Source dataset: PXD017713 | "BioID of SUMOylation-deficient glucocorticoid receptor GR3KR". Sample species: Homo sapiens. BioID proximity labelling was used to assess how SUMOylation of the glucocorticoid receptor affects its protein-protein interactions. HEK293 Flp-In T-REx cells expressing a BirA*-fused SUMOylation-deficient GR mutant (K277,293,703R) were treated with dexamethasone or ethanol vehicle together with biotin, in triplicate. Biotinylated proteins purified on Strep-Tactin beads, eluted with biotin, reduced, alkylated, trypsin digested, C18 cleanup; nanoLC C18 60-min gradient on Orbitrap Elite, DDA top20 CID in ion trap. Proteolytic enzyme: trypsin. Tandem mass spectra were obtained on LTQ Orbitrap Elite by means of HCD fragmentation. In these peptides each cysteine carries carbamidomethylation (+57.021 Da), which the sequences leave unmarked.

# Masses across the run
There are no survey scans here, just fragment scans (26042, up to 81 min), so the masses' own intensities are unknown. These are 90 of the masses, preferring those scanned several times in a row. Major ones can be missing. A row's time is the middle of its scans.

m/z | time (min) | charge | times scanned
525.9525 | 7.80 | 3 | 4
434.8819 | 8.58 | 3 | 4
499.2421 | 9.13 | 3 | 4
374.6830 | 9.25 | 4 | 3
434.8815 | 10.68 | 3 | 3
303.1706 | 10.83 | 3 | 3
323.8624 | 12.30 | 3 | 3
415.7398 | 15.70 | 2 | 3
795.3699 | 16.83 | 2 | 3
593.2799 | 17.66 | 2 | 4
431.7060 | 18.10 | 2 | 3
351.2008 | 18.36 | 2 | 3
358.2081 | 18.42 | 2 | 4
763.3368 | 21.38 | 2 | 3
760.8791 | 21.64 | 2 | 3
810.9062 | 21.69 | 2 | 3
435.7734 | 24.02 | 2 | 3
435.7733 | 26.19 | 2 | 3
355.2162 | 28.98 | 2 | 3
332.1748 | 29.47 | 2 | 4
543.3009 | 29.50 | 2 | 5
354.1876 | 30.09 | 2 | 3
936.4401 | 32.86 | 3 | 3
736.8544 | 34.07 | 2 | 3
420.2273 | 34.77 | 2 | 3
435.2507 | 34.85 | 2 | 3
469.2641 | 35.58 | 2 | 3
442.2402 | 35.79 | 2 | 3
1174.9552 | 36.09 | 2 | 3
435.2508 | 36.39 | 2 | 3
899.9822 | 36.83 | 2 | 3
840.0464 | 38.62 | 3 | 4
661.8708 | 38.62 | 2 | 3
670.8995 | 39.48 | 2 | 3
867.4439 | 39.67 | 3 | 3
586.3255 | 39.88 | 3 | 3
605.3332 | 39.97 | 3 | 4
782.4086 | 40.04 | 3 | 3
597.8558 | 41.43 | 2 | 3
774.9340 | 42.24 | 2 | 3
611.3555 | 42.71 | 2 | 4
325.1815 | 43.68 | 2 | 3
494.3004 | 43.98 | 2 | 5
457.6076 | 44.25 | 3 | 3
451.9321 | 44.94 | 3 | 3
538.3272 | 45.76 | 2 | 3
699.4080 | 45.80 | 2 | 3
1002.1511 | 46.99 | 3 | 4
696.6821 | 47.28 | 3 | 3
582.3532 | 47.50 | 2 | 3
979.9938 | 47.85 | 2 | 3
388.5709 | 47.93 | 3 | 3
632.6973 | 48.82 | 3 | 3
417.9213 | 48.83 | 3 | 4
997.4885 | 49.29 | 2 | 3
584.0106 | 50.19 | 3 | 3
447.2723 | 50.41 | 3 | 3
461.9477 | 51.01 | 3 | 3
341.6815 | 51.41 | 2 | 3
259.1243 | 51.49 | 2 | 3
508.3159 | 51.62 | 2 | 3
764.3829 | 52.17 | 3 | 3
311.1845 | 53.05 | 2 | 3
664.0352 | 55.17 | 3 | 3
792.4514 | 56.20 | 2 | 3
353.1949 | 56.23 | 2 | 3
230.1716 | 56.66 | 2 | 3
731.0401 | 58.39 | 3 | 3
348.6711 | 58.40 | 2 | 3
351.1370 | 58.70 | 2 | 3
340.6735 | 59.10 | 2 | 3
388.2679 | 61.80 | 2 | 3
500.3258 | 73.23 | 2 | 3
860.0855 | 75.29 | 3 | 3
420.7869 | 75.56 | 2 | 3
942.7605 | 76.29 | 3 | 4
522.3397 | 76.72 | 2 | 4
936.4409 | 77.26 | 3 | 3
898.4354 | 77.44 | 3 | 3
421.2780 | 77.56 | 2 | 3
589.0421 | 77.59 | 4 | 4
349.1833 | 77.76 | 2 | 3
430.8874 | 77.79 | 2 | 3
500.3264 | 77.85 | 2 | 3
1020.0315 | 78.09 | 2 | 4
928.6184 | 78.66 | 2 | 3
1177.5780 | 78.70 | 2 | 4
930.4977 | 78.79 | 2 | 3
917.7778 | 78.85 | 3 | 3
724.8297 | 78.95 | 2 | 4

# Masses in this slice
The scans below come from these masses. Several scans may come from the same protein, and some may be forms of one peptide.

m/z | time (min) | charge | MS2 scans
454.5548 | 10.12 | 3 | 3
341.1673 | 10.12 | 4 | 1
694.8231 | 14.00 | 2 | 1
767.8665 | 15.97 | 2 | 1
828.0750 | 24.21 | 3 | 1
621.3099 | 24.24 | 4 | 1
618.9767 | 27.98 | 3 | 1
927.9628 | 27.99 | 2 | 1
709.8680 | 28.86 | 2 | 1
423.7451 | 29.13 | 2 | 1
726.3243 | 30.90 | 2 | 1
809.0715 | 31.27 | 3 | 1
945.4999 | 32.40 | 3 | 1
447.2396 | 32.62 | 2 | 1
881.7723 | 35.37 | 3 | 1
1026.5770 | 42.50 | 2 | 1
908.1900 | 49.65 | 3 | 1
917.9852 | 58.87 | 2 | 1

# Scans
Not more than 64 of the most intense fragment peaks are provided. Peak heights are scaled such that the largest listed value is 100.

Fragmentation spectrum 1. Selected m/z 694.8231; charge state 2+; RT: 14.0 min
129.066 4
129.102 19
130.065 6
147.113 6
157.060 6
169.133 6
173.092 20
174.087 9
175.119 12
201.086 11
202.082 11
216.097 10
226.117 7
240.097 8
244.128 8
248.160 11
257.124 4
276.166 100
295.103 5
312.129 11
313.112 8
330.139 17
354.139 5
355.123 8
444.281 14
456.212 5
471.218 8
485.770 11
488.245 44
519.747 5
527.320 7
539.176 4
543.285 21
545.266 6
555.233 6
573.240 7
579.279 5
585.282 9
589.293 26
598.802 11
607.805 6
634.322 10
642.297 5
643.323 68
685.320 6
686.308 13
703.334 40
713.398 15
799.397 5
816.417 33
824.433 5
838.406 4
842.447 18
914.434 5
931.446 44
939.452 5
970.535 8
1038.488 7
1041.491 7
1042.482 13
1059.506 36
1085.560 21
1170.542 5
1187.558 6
Leading candidate: NSQQDLNTPDTR (prob. 0.99)
Fragment matches: a2 = 174.09 | y1 = 175.12 | b2 = 202.08 | int(SQ) = 216.10 | int(QQ) = 257.12 | y2 = 276.17 | b3-H2O = 312.13 | b3-NH3 = 313.11 | b3 = 330.14 | y4-NH3 = 471.22 | y4 = 488.25 | y10-H2O²⁺ = 585.28 | y5 = 589.29 | y6-H2O = 685.32 | b6 = 686.31 | y6 = 703.33 | y7-NH3 = 799.40 | y7 = 816.42 | y8 = 931.45 | y9-H2O = 1041.49 | y9-NH3 = 1042.48 | y9 = 1059.51 | y10-NH3 = 1170.54 | y10 = 1187.56

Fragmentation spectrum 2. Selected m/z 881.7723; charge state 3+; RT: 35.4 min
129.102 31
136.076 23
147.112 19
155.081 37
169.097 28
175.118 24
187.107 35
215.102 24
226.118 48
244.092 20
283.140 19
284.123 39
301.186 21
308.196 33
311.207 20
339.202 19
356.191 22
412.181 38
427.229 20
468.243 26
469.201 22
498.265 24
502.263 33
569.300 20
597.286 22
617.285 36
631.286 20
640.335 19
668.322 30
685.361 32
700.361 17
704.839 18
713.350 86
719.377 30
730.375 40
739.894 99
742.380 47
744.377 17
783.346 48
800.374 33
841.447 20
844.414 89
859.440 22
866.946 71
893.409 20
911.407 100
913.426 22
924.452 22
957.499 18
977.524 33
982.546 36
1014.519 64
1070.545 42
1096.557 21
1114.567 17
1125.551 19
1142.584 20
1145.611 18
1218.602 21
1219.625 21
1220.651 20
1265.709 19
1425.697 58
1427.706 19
Leading candidate: PAGLEEADQPPLPGEQGINLDNSGPK (prob. 0.90)
Fragment matches: y1-H2O = 129.10 | y1 = 147.11 | int(PG) = 155.08 | b2 = 169.10 | b3 = 226.12 | int(DQ) = 244.09 | int(PGE) = 284.12 | y3 = 301.19 | int(PPL) = 308.20 | a4 = 311.21 | b4 = 339.20 | int(ADQP) = 412.18 | b5 = 468.24 | int(PGEQG) = 469.20 | y5 = 502.26 | b6 = 597.29 | y6 = 617.29 | b7 = 668.32 | y14-NH3²⁺ = 704.84 | y14²⁺ = 713.35 | y7 = 730.38 | b8 = 783.35 | y8 = 844.41 | y17²⁺ = 866.95 | b9 = 911.41 | y9 = 957.50 | y10 = 1014.52 | y11-NH3 = 1125.55 | y11 = 1142.58 | b12 = 1218.60 | y14 = 1425.70

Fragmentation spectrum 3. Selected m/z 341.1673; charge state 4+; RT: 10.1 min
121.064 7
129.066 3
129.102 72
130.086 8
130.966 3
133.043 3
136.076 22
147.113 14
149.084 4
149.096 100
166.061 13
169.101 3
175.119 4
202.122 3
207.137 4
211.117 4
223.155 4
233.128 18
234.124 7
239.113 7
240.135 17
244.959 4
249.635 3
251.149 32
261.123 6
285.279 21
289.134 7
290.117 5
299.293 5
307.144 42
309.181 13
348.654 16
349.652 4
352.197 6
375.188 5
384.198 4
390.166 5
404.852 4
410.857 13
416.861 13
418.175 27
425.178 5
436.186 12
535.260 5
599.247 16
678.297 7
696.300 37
Leading candidate: IHTGEKPYECK (prob. 0.85)
Fragment matches: y1-H2O = 129.10 | y1-NH3 = 130.09 | imm. C(cam) = 133.04 | imm. Y = 136.08 | y1 = 147.11 | int(HT-CO) = 211.12 | a2 = 223.16 | int(PY-CO) = 233.13 | int(HT) = 239.11 | b2 = 251.15 | int(PY) = 261.12 | y2-H2O = 289.13 | y2-NH3 = 290.12 | y2 = 307.14 | y5²⁺ = 348.65 | b3 = 352.20 | int(PYE) = 390.17 | y10³⁺ = 416.86 | y3-H2O = 418.18 | int(HTGE) = 425.18 | y3 = 436.19 | y4 = 599.25 | y5 = 696.30

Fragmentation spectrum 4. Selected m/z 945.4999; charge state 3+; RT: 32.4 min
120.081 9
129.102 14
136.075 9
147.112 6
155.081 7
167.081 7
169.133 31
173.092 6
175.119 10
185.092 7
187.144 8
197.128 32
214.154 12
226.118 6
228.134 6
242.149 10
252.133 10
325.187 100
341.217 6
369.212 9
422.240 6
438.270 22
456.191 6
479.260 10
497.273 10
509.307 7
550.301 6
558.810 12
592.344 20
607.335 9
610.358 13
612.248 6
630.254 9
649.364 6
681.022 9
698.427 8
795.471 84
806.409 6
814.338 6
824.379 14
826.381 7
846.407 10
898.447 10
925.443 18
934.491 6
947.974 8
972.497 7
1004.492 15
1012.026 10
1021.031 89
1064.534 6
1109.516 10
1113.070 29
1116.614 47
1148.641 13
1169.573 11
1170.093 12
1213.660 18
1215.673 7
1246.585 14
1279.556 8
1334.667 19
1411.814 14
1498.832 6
Leading candidate: ATPVQLPSPPCTSSPVVPSHPPVQQVK (prob. 0.99)
Fragment matches: y1-H2O = 129.10 | y1 = 147.11 | b2-H2O = 155.08 | int(PS-H2O) = 167.08 | int(PV-CO) = 169.13 | b2 = 173.09 | int(PS) = 185.09 | int(PV) = 197.13 | int(VQ) = 228.13 | a3 = 242.15 | b3-H2O = 252.13 | int(PVQ) = 325.19 | a4 = 341.22 | b4 = 369.21 | int(PPVQ) = 422.24 | int(PVQL) = 438.27 | int(PPCT) = 456.19 | b5-H2O = 479.26 | b5 = 497.27 | y10-NH3²⁺ = 550.30 | y10²⁺ = 558.81 | b6-H2O = 592.34 | b6 = 610.36 | int(PPCTSS) = 630.25 | y12-NH3²⁺ = 649.36 | y6 = 698.43 | y7 = 795.47 | y18²⁺ = 972.50 | y19-H2O²⁺ = 1012.03 | y19²⁺ = 1021.03 | y20²⁺ = 1064.53 | y21²⁺ = 1113.07 | y10 = 1116.61 | y11 = 1215.67 | y13 = 1411.81 | y14 = 1498.83

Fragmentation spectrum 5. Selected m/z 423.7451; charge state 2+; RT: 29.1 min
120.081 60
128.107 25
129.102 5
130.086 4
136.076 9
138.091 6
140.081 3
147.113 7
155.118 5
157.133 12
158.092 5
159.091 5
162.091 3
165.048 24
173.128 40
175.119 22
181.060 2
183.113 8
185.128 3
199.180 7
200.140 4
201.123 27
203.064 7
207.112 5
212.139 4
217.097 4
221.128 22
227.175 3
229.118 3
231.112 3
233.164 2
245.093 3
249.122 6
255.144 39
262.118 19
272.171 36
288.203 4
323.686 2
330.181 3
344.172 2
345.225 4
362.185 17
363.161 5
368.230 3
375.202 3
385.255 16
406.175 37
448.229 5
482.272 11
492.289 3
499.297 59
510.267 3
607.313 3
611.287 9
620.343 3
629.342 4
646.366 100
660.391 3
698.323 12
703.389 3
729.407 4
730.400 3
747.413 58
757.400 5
Leading candidate: VTFNIPR (prob. 0.99)
Fragment matches: imm. F = 120.08 | y1-NH3 = 158.09 | a2 = 173.13 | y1 = 175.12 | b2-H2O = 183.11 | b2 = 201.12 | int(TF-CO) = 221.13 | int(TF-H2O) = 231.11 | int(TF) = 249.12 | y2-NH3 = 255.14 | int(FN) = 262.12 | y2 = 272.17 | y5²⁺ = 323.69 | b3-H2O = 330.18 | y3-NH3 = 368.23 | int(FNI) = 375.20 | y3 = 385.26 | y4-NH3 = 482.27 | y4 = 499.30 | y5-NH3 = 629.34 | y5 = 646.37 | y6-H2O = 729.41 | y6 = 747.41

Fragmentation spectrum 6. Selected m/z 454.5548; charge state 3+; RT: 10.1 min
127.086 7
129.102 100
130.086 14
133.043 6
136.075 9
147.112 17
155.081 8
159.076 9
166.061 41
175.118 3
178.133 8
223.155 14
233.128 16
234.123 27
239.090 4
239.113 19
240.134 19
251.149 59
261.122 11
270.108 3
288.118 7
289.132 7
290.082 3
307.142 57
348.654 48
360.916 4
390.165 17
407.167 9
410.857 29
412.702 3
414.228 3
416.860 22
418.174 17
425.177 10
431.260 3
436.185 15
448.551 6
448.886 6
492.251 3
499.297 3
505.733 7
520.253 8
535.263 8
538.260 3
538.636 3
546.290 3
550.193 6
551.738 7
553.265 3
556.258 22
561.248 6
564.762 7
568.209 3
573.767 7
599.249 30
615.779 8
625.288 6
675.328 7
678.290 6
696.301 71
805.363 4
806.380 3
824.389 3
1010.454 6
Leading candidate: IHTGEKPYECK (prob. 0.50); alternatively LHTGEKPYECK (prob. 0.50)
The sequence fits with Ile and with Leu.
Fragment matches under the best match: y1-H2O = 129.10 | y1-NH3 = 130.09 | imm. C(cam) = 133.04 | imm. Y = 136.08 | y1 = 147.11 | int(TG) = 159.08 | a2 = 223.16 | int(PY-CO) = 233.13 | int(HT) = 239.11 | b2 = 251.15 | int(PY) = 261.12 | int(TGE-H2O) = 270.11 | int(TGE) = 288.12 | y2-H2O = 289.13 | int(EC) = 290.08 | y2 = 307.14 | y5²⁺ = 348.65 | int(PYE) = 390.17 | y6²⁺ = 412.70 | y10³⁺ = 416.86 | y3-H2O = 418.17 | int(HTGE) = 425.18 | y3 = 436.19 | parent-H2O³⁺ = 448.55 | parent-H2O³⁺ iso1 = 448.89 | y8²⁺ = 505.73 | b5-H2O = 520.25 | b5 = 538.26 | int(PYEC) = 550.19 | y9²⁺ = 556.26 | y4 = 599.25 | y10-H2O²⁺ = 615.78 | y5-H2O = 678.29 | y5 = 696.30 | y6-H2O = 806.38 | y6 = 824.39 | y8 = 1010.45

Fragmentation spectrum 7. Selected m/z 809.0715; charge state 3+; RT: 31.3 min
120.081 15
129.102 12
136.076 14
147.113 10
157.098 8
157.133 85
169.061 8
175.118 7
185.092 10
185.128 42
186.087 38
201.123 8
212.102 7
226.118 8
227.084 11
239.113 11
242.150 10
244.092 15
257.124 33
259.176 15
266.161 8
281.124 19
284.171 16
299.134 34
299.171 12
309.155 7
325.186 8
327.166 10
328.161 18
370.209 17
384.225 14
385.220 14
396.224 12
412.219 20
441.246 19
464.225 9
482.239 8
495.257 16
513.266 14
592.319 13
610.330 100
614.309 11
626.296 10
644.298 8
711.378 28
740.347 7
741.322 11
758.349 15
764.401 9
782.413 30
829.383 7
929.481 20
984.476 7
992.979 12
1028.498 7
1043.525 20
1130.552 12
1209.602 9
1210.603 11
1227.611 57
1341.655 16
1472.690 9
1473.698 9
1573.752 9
Leading candidate: AIGQAPSNLTMNPSNFATPQTHK (prob. 0.99)
Fragment matches: imm. F = 120.08 | y1-H2O = 129.10 | y1 = 147.11 | int(PS-CO) = 157.10 | a2 = 157.13 | int(PS) = 185.09 | b2 = 185.13 | int(GQ) = 186.09 | int(NP) = 212.10 | int(PQ) = 226.12 | int(TH) = 239.11 | b3 = 242.15 | int(GQA) = 257.12 | y2-H2O = 266.16 | int(PSN-H2O) = 281.12 | y2 = 284.17 | int(PSN) = 299.13 | int(IGQ) = 299.17 | int(TPQ-H2O) = 309.16 | int(TPQ) = 327.17 | b4 = 370.21 | y3 = 385.22 | int(PSNL) = 412.22 | b5 = 441.25 | int(PQTH) = 464.23 | y9-H2O²⁺ = 513.27 | y5-H2O = 592.32 | y5 = 610.33 | y11²⁺ = 614.31 | y6 = 711.38 | y7-H2O = 764.40 | y7 = 782.41 | y8 = 929.48 | y18²⁺ = 992.98 | y19²⁺ = 1028.50 | y9 = 1043.53 | y10 = 1130.55 | y11-H2O = 1209.60 | y11-H2O iso1 = 1210.60 | y11 = 1227.61 | y12 = 1341.66 | y13 = 1472.69 | y13 iso1 = 1473.70 | y14 = 1573.75

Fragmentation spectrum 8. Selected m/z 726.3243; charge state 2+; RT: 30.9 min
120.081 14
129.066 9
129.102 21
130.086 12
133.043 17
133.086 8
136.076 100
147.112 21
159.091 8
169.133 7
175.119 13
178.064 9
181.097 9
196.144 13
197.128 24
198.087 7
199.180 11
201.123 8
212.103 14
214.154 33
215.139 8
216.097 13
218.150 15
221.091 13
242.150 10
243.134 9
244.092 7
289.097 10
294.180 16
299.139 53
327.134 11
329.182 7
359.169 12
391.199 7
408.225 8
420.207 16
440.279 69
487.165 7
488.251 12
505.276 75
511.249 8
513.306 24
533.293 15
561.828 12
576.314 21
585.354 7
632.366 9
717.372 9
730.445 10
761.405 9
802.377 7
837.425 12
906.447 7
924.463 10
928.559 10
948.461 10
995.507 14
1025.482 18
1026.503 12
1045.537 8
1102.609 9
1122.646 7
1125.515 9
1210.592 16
Leading candidate: YYCQNFAPNFK (prob. 0.99)
Fragment matches: imm. F = 120.08 | y1-H2O = 129.10 | y1-NH3 = 130.09 | imm. C(cam) = 133.04 | imm. Y = 136.08 | y1 = 147.11 | y2 = 294.18 | a2 = 299.14 | b2 = 327.13 | int(PNF) = 359.17 | y3-NH3 = 391.20 | y3 = 408.23 | b3 = 487.17 | y4-NH3 = 488.25 | y4 = 505.28 | y5 = 576.31 | y7 = 837.43 | y8-NH3 = 948.46 | y9 = 1125.52
Probable second peptide in the scan: QISQAYEVLSDAK, 2+, precursor 726.37. Ions: y2 = 218.15 | b2 = 242.15 | b3 = 329.18 | y4 = 420.21 | y5 = 533.29 | y7 = 761.41 | y8 = 924.46 | y9 = 995.51 | y11 = 1210.59

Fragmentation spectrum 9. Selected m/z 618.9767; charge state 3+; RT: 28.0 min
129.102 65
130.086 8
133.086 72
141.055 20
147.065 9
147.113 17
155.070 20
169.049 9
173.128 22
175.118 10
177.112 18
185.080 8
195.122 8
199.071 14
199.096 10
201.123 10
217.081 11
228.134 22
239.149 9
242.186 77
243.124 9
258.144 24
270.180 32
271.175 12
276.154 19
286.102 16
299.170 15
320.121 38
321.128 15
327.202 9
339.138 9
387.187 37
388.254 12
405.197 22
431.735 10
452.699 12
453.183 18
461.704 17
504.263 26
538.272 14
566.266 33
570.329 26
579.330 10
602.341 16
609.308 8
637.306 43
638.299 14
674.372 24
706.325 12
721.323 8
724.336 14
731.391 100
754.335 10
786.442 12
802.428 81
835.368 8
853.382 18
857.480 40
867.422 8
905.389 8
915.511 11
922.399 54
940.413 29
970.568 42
Leading candidate: SNHGGIASESLAGGLVEEK (prob. 0.99)
Fragment matches: y1-H2O = 129.10 | y1-NH3 = 130.09 | y1 = 147.11 | int(SL-CO) = 173.13 | int(SE-H2O) = 199.07 | int(SL) = 201.12 | int(SE) = 217.08 | int(GGI) = 228.13 | y2-H2O = 258.14 | int(GLV) = 270.18 | y2 = 276.15 | int(GGIA) = 299.17 | b3-H2O = 321.13 | int(GGLV) = 327.20 | b3 = 339.14 | y3-H2O = 387.19 | y3 = 405.20 | b5 = 453.18 | b10-H2O²⁺ = 461.70 | y4 = 504.26 | a6 = 538.27 | b6 = 566.27 | a7 = 609.31 | b7 = 637.31 | y6 = 674.37 | b8-H2O = 706.33 | b8 = 724.34 | y7 = 731.39 | y8 = 802.43 | b9-H2O = 835.37 | b9 = 853.38 | y9 = 915.51 | b10-H2O = 922.40 | b10 = 940.41

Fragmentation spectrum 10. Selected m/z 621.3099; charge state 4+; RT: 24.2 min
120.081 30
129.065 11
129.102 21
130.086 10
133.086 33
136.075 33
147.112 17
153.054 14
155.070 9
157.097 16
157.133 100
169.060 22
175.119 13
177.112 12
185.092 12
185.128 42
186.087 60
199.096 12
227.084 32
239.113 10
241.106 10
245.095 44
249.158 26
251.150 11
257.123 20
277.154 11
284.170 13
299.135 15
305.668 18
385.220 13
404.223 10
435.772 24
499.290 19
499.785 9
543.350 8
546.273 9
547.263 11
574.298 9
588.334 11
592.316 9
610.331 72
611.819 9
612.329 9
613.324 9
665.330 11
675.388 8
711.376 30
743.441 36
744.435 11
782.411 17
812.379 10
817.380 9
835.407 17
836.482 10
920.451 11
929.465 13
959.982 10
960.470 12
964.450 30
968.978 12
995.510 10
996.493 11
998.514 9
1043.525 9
Leading candidate: unassigned

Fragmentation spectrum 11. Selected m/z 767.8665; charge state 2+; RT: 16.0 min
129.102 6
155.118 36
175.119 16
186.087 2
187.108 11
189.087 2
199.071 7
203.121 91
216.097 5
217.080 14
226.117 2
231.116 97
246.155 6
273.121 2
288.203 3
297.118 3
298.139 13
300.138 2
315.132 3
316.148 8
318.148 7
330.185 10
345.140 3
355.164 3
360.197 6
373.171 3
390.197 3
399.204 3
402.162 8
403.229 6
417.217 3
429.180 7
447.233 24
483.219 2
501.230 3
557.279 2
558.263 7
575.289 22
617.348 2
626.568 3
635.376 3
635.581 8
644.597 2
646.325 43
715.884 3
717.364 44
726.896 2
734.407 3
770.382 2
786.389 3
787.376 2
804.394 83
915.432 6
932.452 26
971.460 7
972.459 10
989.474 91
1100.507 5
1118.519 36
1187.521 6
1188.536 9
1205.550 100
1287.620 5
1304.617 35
Leading candidate: VMVSEGQSAAQSNAR (prob. 0.99)
Fragment matches: y1 = 175.12 | int(GQ) = 186.09 | int(VS) = 187.11 | int(SE-CO) = 189.09 | int(SE-H2O) = 199.07 | a2 = 203.12 | int(QS) = 216.10 | int(SE) = 217.08 | b2 = 231.12 | y2 = 246.16 | int(GQS) = 273.12 | int(VSE-H2O) = 298.14 | int(MVS-H2O) = 300.14 | int(VSE) = 316.15 | int(MVS) = 318.15 | b3 = 330.19 | y3 = 360.20 | int(VSEG) = 373.17 | b4-H2O = 399.20 | int(SEGQ) = 402.16 | b4 = 417.22 | y4 = 447.23 | y5-H2O = 557.28 | y5-NH3 = 558.26 | y5 = 575.29 | y6 = 646.33 | y7 = 717.36 | y8-H2O = 786.39 | y8 = 804.39 | y9-NH3 = 915.43 | y9 = 932.45 | y10-H2O = 971.46 | y10 = 989.47 | y11-H2O = 1100.51 | y11 = 1118.52 | y12 = 1205.55 | y13 = 1304.62

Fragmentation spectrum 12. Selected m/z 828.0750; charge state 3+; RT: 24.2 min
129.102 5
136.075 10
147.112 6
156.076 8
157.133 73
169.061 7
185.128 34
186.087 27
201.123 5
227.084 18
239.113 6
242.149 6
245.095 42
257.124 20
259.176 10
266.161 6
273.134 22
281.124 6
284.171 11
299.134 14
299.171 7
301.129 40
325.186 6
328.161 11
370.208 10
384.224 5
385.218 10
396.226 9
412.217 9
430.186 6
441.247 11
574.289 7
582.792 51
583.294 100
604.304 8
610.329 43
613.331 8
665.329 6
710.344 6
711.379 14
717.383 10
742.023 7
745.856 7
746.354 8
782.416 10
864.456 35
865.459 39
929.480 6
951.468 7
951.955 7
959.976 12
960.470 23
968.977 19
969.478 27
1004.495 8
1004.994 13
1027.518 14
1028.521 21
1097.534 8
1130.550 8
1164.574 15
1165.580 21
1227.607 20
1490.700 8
Leading candidate: unknown

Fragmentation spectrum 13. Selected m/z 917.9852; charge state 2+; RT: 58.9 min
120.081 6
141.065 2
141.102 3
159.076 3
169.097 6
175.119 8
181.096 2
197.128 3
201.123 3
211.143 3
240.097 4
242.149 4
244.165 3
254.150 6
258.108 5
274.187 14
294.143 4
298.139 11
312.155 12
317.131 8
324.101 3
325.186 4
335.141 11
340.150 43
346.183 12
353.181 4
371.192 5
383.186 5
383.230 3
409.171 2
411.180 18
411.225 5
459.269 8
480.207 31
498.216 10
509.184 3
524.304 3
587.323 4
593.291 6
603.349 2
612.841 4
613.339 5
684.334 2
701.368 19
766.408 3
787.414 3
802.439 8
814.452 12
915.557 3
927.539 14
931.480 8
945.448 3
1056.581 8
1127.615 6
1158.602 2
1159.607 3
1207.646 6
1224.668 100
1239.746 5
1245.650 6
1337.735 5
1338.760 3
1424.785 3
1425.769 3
Leading candidate: [-17.0265]-QDLASLPAELINQIGNR (prob. 0.99)
Fragment matches: int(AS-H2O) = 141.07 | int(PA-CO) = 141.10 | int(AS) = 159.08 | int(PA) = 169.10 | y1 = 175.12 | int(SL) = 201.12 | int(LP) = 211.14 | int(QI) = 242.15 | int(PAE) = 298.14 | a3 = 312.16 | b3 = 340.15 | y3 = 346.18 | int(LPAE) = 411.23 | y4 = 459.27 | b5-H2O = 480.21 | b5 = 498.22 | int(PAELI) = 524.30 | y5 = 587.32 | b6-H2O = 593.29 | y11²⁺ = 612.84 | y11²⁺ iso1 = 613.34 | y6-NH3 = 684.33 | y6 = 701.37 | y7 = 814.45 | y8 = 927.54 | y9 = 1056.58 | y10 = 1127.62 | y11-NH3 = 1207.65 | y11 = 1224.67 | y12 = 1337.74 | y13 = 1424.79

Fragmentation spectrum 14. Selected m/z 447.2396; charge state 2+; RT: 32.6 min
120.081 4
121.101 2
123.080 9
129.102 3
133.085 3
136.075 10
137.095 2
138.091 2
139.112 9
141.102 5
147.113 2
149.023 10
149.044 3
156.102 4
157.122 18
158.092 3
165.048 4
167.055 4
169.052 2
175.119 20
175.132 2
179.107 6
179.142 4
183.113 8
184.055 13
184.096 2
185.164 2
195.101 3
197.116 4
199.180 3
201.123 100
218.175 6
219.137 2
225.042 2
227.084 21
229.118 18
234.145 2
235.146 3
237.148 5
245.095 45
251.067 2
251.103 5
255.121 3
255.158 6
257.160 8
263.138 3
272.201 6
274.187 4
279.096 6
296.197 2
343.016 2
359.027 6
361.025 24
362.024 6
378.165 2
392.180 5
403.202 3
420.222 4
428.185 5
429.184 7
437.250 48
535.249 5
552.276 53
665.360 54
Leading candidate: DLIDYVR (prob. 0.99)
Fragment matches: imm. Y = 136.08 | y1-NH3 = 158.09 | y1 = 175.12 | a2 = 201.12 | b2 = 229.12 | int(YV-CO) = 235.15 | int(DY-CO) = 251.10 | y2-NH3 = 257.16 | int(YV) = 263.14 | y2 = 274.19 | int(DY) = 279.10 | int(DYV) = 378.17 | int(IDY) = 392.18 | y3-NH3 = 420.22 | y3 = 437.25 | y4-NH3 = 535.25 | y4 = 552.28 | y5 = 665.36

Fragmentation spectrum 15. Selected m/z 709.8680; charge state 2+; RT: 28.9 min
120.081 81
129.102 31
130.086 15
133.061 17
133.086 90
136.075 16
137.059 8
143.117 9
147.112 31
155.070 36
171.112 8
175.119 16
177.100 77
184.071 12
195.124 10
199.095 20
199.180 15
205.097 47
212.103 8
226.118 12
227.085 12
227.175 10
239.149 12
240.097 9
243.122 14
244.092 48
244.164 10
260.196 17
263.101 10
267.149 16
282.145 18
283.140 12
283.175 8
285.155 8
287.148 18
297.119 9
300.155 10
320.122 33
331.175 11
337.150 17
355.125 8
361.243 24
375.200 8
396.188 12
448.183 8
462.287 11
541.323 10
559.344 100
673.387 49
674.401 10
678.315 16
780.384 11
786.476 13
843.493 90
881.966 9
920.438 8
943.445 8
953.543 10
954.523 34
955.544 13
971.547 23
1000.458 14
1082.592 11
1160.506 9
Leading candidate: GFDQQGLNPTTLK (prob. 0.99)
Fragment matches: imm. F = 120.08 | y1-H2O = 129.10 | y1-NH3 = 130.09 | int(GL-CO) = 143.12 | y1 = 147.11 | int(GL) = 171.11 | a2 = 177.10 | b2 = 205.10 | int(NP) = 212.10 | int(DQ) = 244.09 | y2 = 260.20 | int(FD) = 263.10 | int(PTT-H2O) = 282.15 | int(GLN) = 285.16 | int(PTT) = 300.16 | b3 = 320.12 | y3 = 361.24 | b4 = 448.18 | y4 = 462.29 | y5 = 559.34 | y6 = 673.39 | y7 = 786.48 | y8 = 843.49 | y9-H2O = 953.54 | y9-NH3 = 954.52 | y9 = 971.55 | y10-NH3 = 1082.59

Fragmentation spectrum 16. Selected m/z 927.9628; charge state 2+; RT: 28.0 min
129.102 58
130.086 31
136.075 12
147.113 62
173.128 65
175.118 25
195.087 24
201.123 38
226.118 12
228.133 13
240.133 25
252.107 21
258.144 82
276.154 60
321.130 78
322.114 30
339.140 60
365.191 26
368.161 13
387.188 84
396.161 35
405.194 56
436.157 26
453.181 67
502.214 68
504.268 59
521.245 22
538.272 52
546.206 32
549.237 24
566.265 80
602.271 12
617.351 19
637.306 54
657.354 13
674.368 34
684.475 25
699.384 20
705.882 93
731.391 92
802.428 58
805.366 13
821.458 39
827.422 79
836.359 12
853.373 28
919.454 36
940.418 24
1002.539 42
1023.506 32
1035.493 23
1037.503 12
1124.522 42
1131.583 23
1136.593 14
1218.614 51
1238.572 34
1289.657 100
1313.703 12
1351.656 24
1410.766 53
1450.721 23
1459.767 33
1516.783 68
The same neutral mass as scan 9, at another charge and at about the same time. Recurring here: that scan's b10, y1, y2, y3, y4, y6, y7 and y8.
Leading candidate: SNHGGIASESLAGGLVEEK (prob. 0.99)
Fragment matches: y1-H2O = 129.10 | y1-NH3 = 130.09 | y1 = 147.11 | int(SL-CO) = 173.13 | int(HG) = 195.09 | int(SL) = 201.12 | int(GGI) = 228.13 | int(NH) = 252.11 | y2-H2O = 258.14 | y2 = 276.15 | b3-H2O = 321.13 | b3-NH3 = 322.11 | b3 = 339.14 | int(HGGI) = 365.19 | y3-H2O = 387.19 | b4 = 396.16 | y3 = 405.19 | b5-NH3 = 436.16 | b5 = 453.18 | y4 = 504.27 | a6 = 538.27 | b6-NH3 = 549.24 | b6 = 566.27 | y5 = 617.35 | b7 = 637.31 | y6 = 674.37 | y7 = 731.39 | y8 = 802.43 | y17²⁺ = 827.42 | b9-NH3 = 836.36 | b9 = 853.37 | parent-NH3²⁺ = 919.45 | b10 = 940.42 | y10 = 1002.54 | b11-H2O = 1035.49 | b12 = 1124.52 | y11 = 1131.58 | y12 = 1218.61 | b14 = 1238.57 | y13 = 1289.66 | b15 = 1351.66 | b16 = 1450.72 | y15 = 1459.77 | y16 = 1516.78

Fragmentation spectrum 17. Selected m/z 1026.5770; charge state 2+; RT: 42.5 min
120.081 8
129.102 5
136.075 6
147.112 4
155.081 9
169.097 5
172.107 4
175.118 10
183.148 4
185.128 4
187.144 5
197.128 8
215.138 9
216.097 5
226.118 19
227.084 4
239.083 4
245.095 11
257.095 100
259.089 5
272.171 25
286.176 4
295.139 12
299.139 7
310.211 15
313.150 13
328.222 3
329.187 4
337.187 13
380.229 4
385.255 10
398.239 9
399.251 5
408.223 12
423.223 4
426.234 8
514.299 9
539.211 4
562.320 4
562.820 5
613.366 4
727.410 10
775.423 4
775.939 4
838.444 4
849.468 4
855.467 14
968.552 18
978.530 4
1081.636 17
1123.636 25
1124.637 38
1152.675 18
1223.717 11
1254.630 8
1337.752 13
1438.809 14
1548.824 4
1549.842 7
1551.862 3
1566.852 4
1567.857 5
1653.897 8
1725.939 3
Leading candidate: LTLASQTNAALLQNVELPR (prob. 0.99)
Fragment matches: y1 = 175.12 | a2 = 187.14 | b2-H2O = 197.13 | b2 = 215.14 | y2 = 272.17 | int(TLA) = 286.18 | b3-H2O = 310.21 | b3 = 328.22 | y3 = 385.26 | y4 = 514.30 | y5 = 613.37 | y6 = 727.41 | y14-NH3²⁺ = 775.42 | y7-NH3 = 838.44 | y7 = 855.47 | y8 = 968.55 | y9 = 1081.64 | y10 = 1152.68 | y11 = 1223.72 | y12 = 1337.75 | y13 = 1438.81 | y14-NH3 = 1549.84 | y14 = 1566.85 | y14 iso1 = 1567.86 | y15 = 1653.90

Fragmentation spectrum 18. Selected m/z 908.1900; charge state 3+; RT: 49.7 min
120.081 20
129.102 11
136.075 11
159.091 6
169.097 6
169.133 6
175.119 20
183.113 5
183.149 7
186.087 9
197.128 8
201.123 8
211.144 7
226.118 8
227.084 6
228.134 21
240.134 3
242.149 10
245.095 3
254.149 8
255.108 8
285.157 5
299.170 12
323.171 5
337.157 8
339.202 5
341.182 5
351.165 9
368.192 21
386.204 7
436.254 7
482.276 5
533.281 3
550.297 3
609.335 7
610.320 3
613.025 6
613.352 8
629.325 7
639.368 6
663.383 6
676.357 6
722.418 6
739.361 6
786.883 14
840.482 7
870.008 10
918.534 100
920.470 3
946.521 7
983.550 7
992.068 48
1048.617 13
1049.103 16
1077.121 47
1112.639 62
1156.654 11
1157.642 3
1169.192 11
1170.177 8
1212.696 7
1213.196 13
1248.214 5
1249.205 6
Leading candidate: LNASIAGLFPPQINIPLPPRPNLNR (prob. 0.99)
Fragment matches: imm. F = 120.08 | y1 = 175.12 | int(SI-H2O) = 183.11 | int(IP-CO) = 183.15 | int(NA) = 186.09 | int(SI) = 201.12 | int(IP) = 211.14 | int(PQ) = 226.12 | b2 = 228.13 | int(QI) = 242.15 | b3 = 299.17 | int(PPQ) = 323.17 | int(PQI) = 339.20 | b4-H2O = 368.19 | b4 = 386.20 | int(PPQI) = 436.25 | y8²⁺ = 482.28 | int(PPQIN) = 550.30 | b7-H2O = 609.34 | b7-NH3 = 610.32 | int(PPQINI) = 663.38 | b8-H2O = 722.42 | y15²⁺ = 870.01 | y16²⁺ = 918.53 | y8-NH3 = 946.52 | y17-NH3²⁺ = 983.55 | y17²⁺ = 992.07 | y18²⁺ = 1048.62 | y19²⁺ = 1077.12 | y20²⁺ = 1112.64 | y10-NH3 = 1156.65 | y21²⁺ = 1169.19 | y22²⁺ = 1212.70 | y22²⁺ iso1 = 1213.20 | y23²⁺ = 1248.21

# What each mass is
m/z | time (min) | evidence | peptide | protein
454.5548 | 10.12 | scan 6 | IHTGEKPYECK (I or L uncertain) | ZNF121 (or a close relative)
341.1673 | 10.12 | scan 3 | IHTGEKPYECK | ZNF121 (or a close relative)
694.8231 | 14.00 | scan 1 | NSQQDLNTPDTR | NCOA6
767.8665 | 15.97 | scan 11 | VMVSEGQSAAQSNAR | NCOA6
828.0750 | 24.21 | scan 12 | not assigned | -
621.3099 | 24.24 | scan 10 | not assigned | -
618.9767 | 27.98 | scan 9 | SNHGGIASESLAGGLVEEK | NCOA6
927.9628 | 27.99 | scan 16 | SNHGGIASESLAGGLVEEK | NCOA6
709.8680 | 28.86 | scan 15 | GFDQQGLNPTTLK | NCOA6
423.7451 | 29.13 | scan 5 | VTFNIPR | NCOA6
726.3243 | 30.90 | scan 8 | YYCQNFAPNFK | NACC1
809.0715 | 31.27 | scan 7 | AIGQAPSNLTMNPSNFATPQTHK | NCOA6
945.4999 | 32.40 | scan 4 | ATPVQLPSPPCTSSPVVPSHPPVQQVK | NCOA6
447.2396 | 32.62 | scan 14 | DLIDYVR | NOP16
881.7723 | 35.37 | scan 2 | PAGLEEADQPPLPGEQGINLDNSGPK | NCOA6
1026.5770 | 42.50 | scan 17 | LTLASQTNAALLQNVELPR | NCOA6
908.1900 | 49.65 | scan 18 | LNASIAGLFPPQINIPLPPRPNLNR | NCOA6
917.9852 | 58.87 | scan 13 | [-17.0265]-QDLASLPAELINQIGNR | NACC1

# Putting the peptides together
- Scans 1, 2, 4, 5, 7, 9, 11, 15, 16, 17 and 18: 10 peptides of Nuclear receptor coactivator 6 (NCOA6, Q14686). These scans cover residues 96-102, 925-962, 1244-1304, 1354-1372, 1638-1652, 1738-1764 and 1935-1953 of its 2063 residues.
- Scans 8 and 13: 2 peptides of Nucleus accumbens-associated protein 1 (NACC1, Q96RE7). These scans cover residues 338-354 and 442-452 of its 527 residues.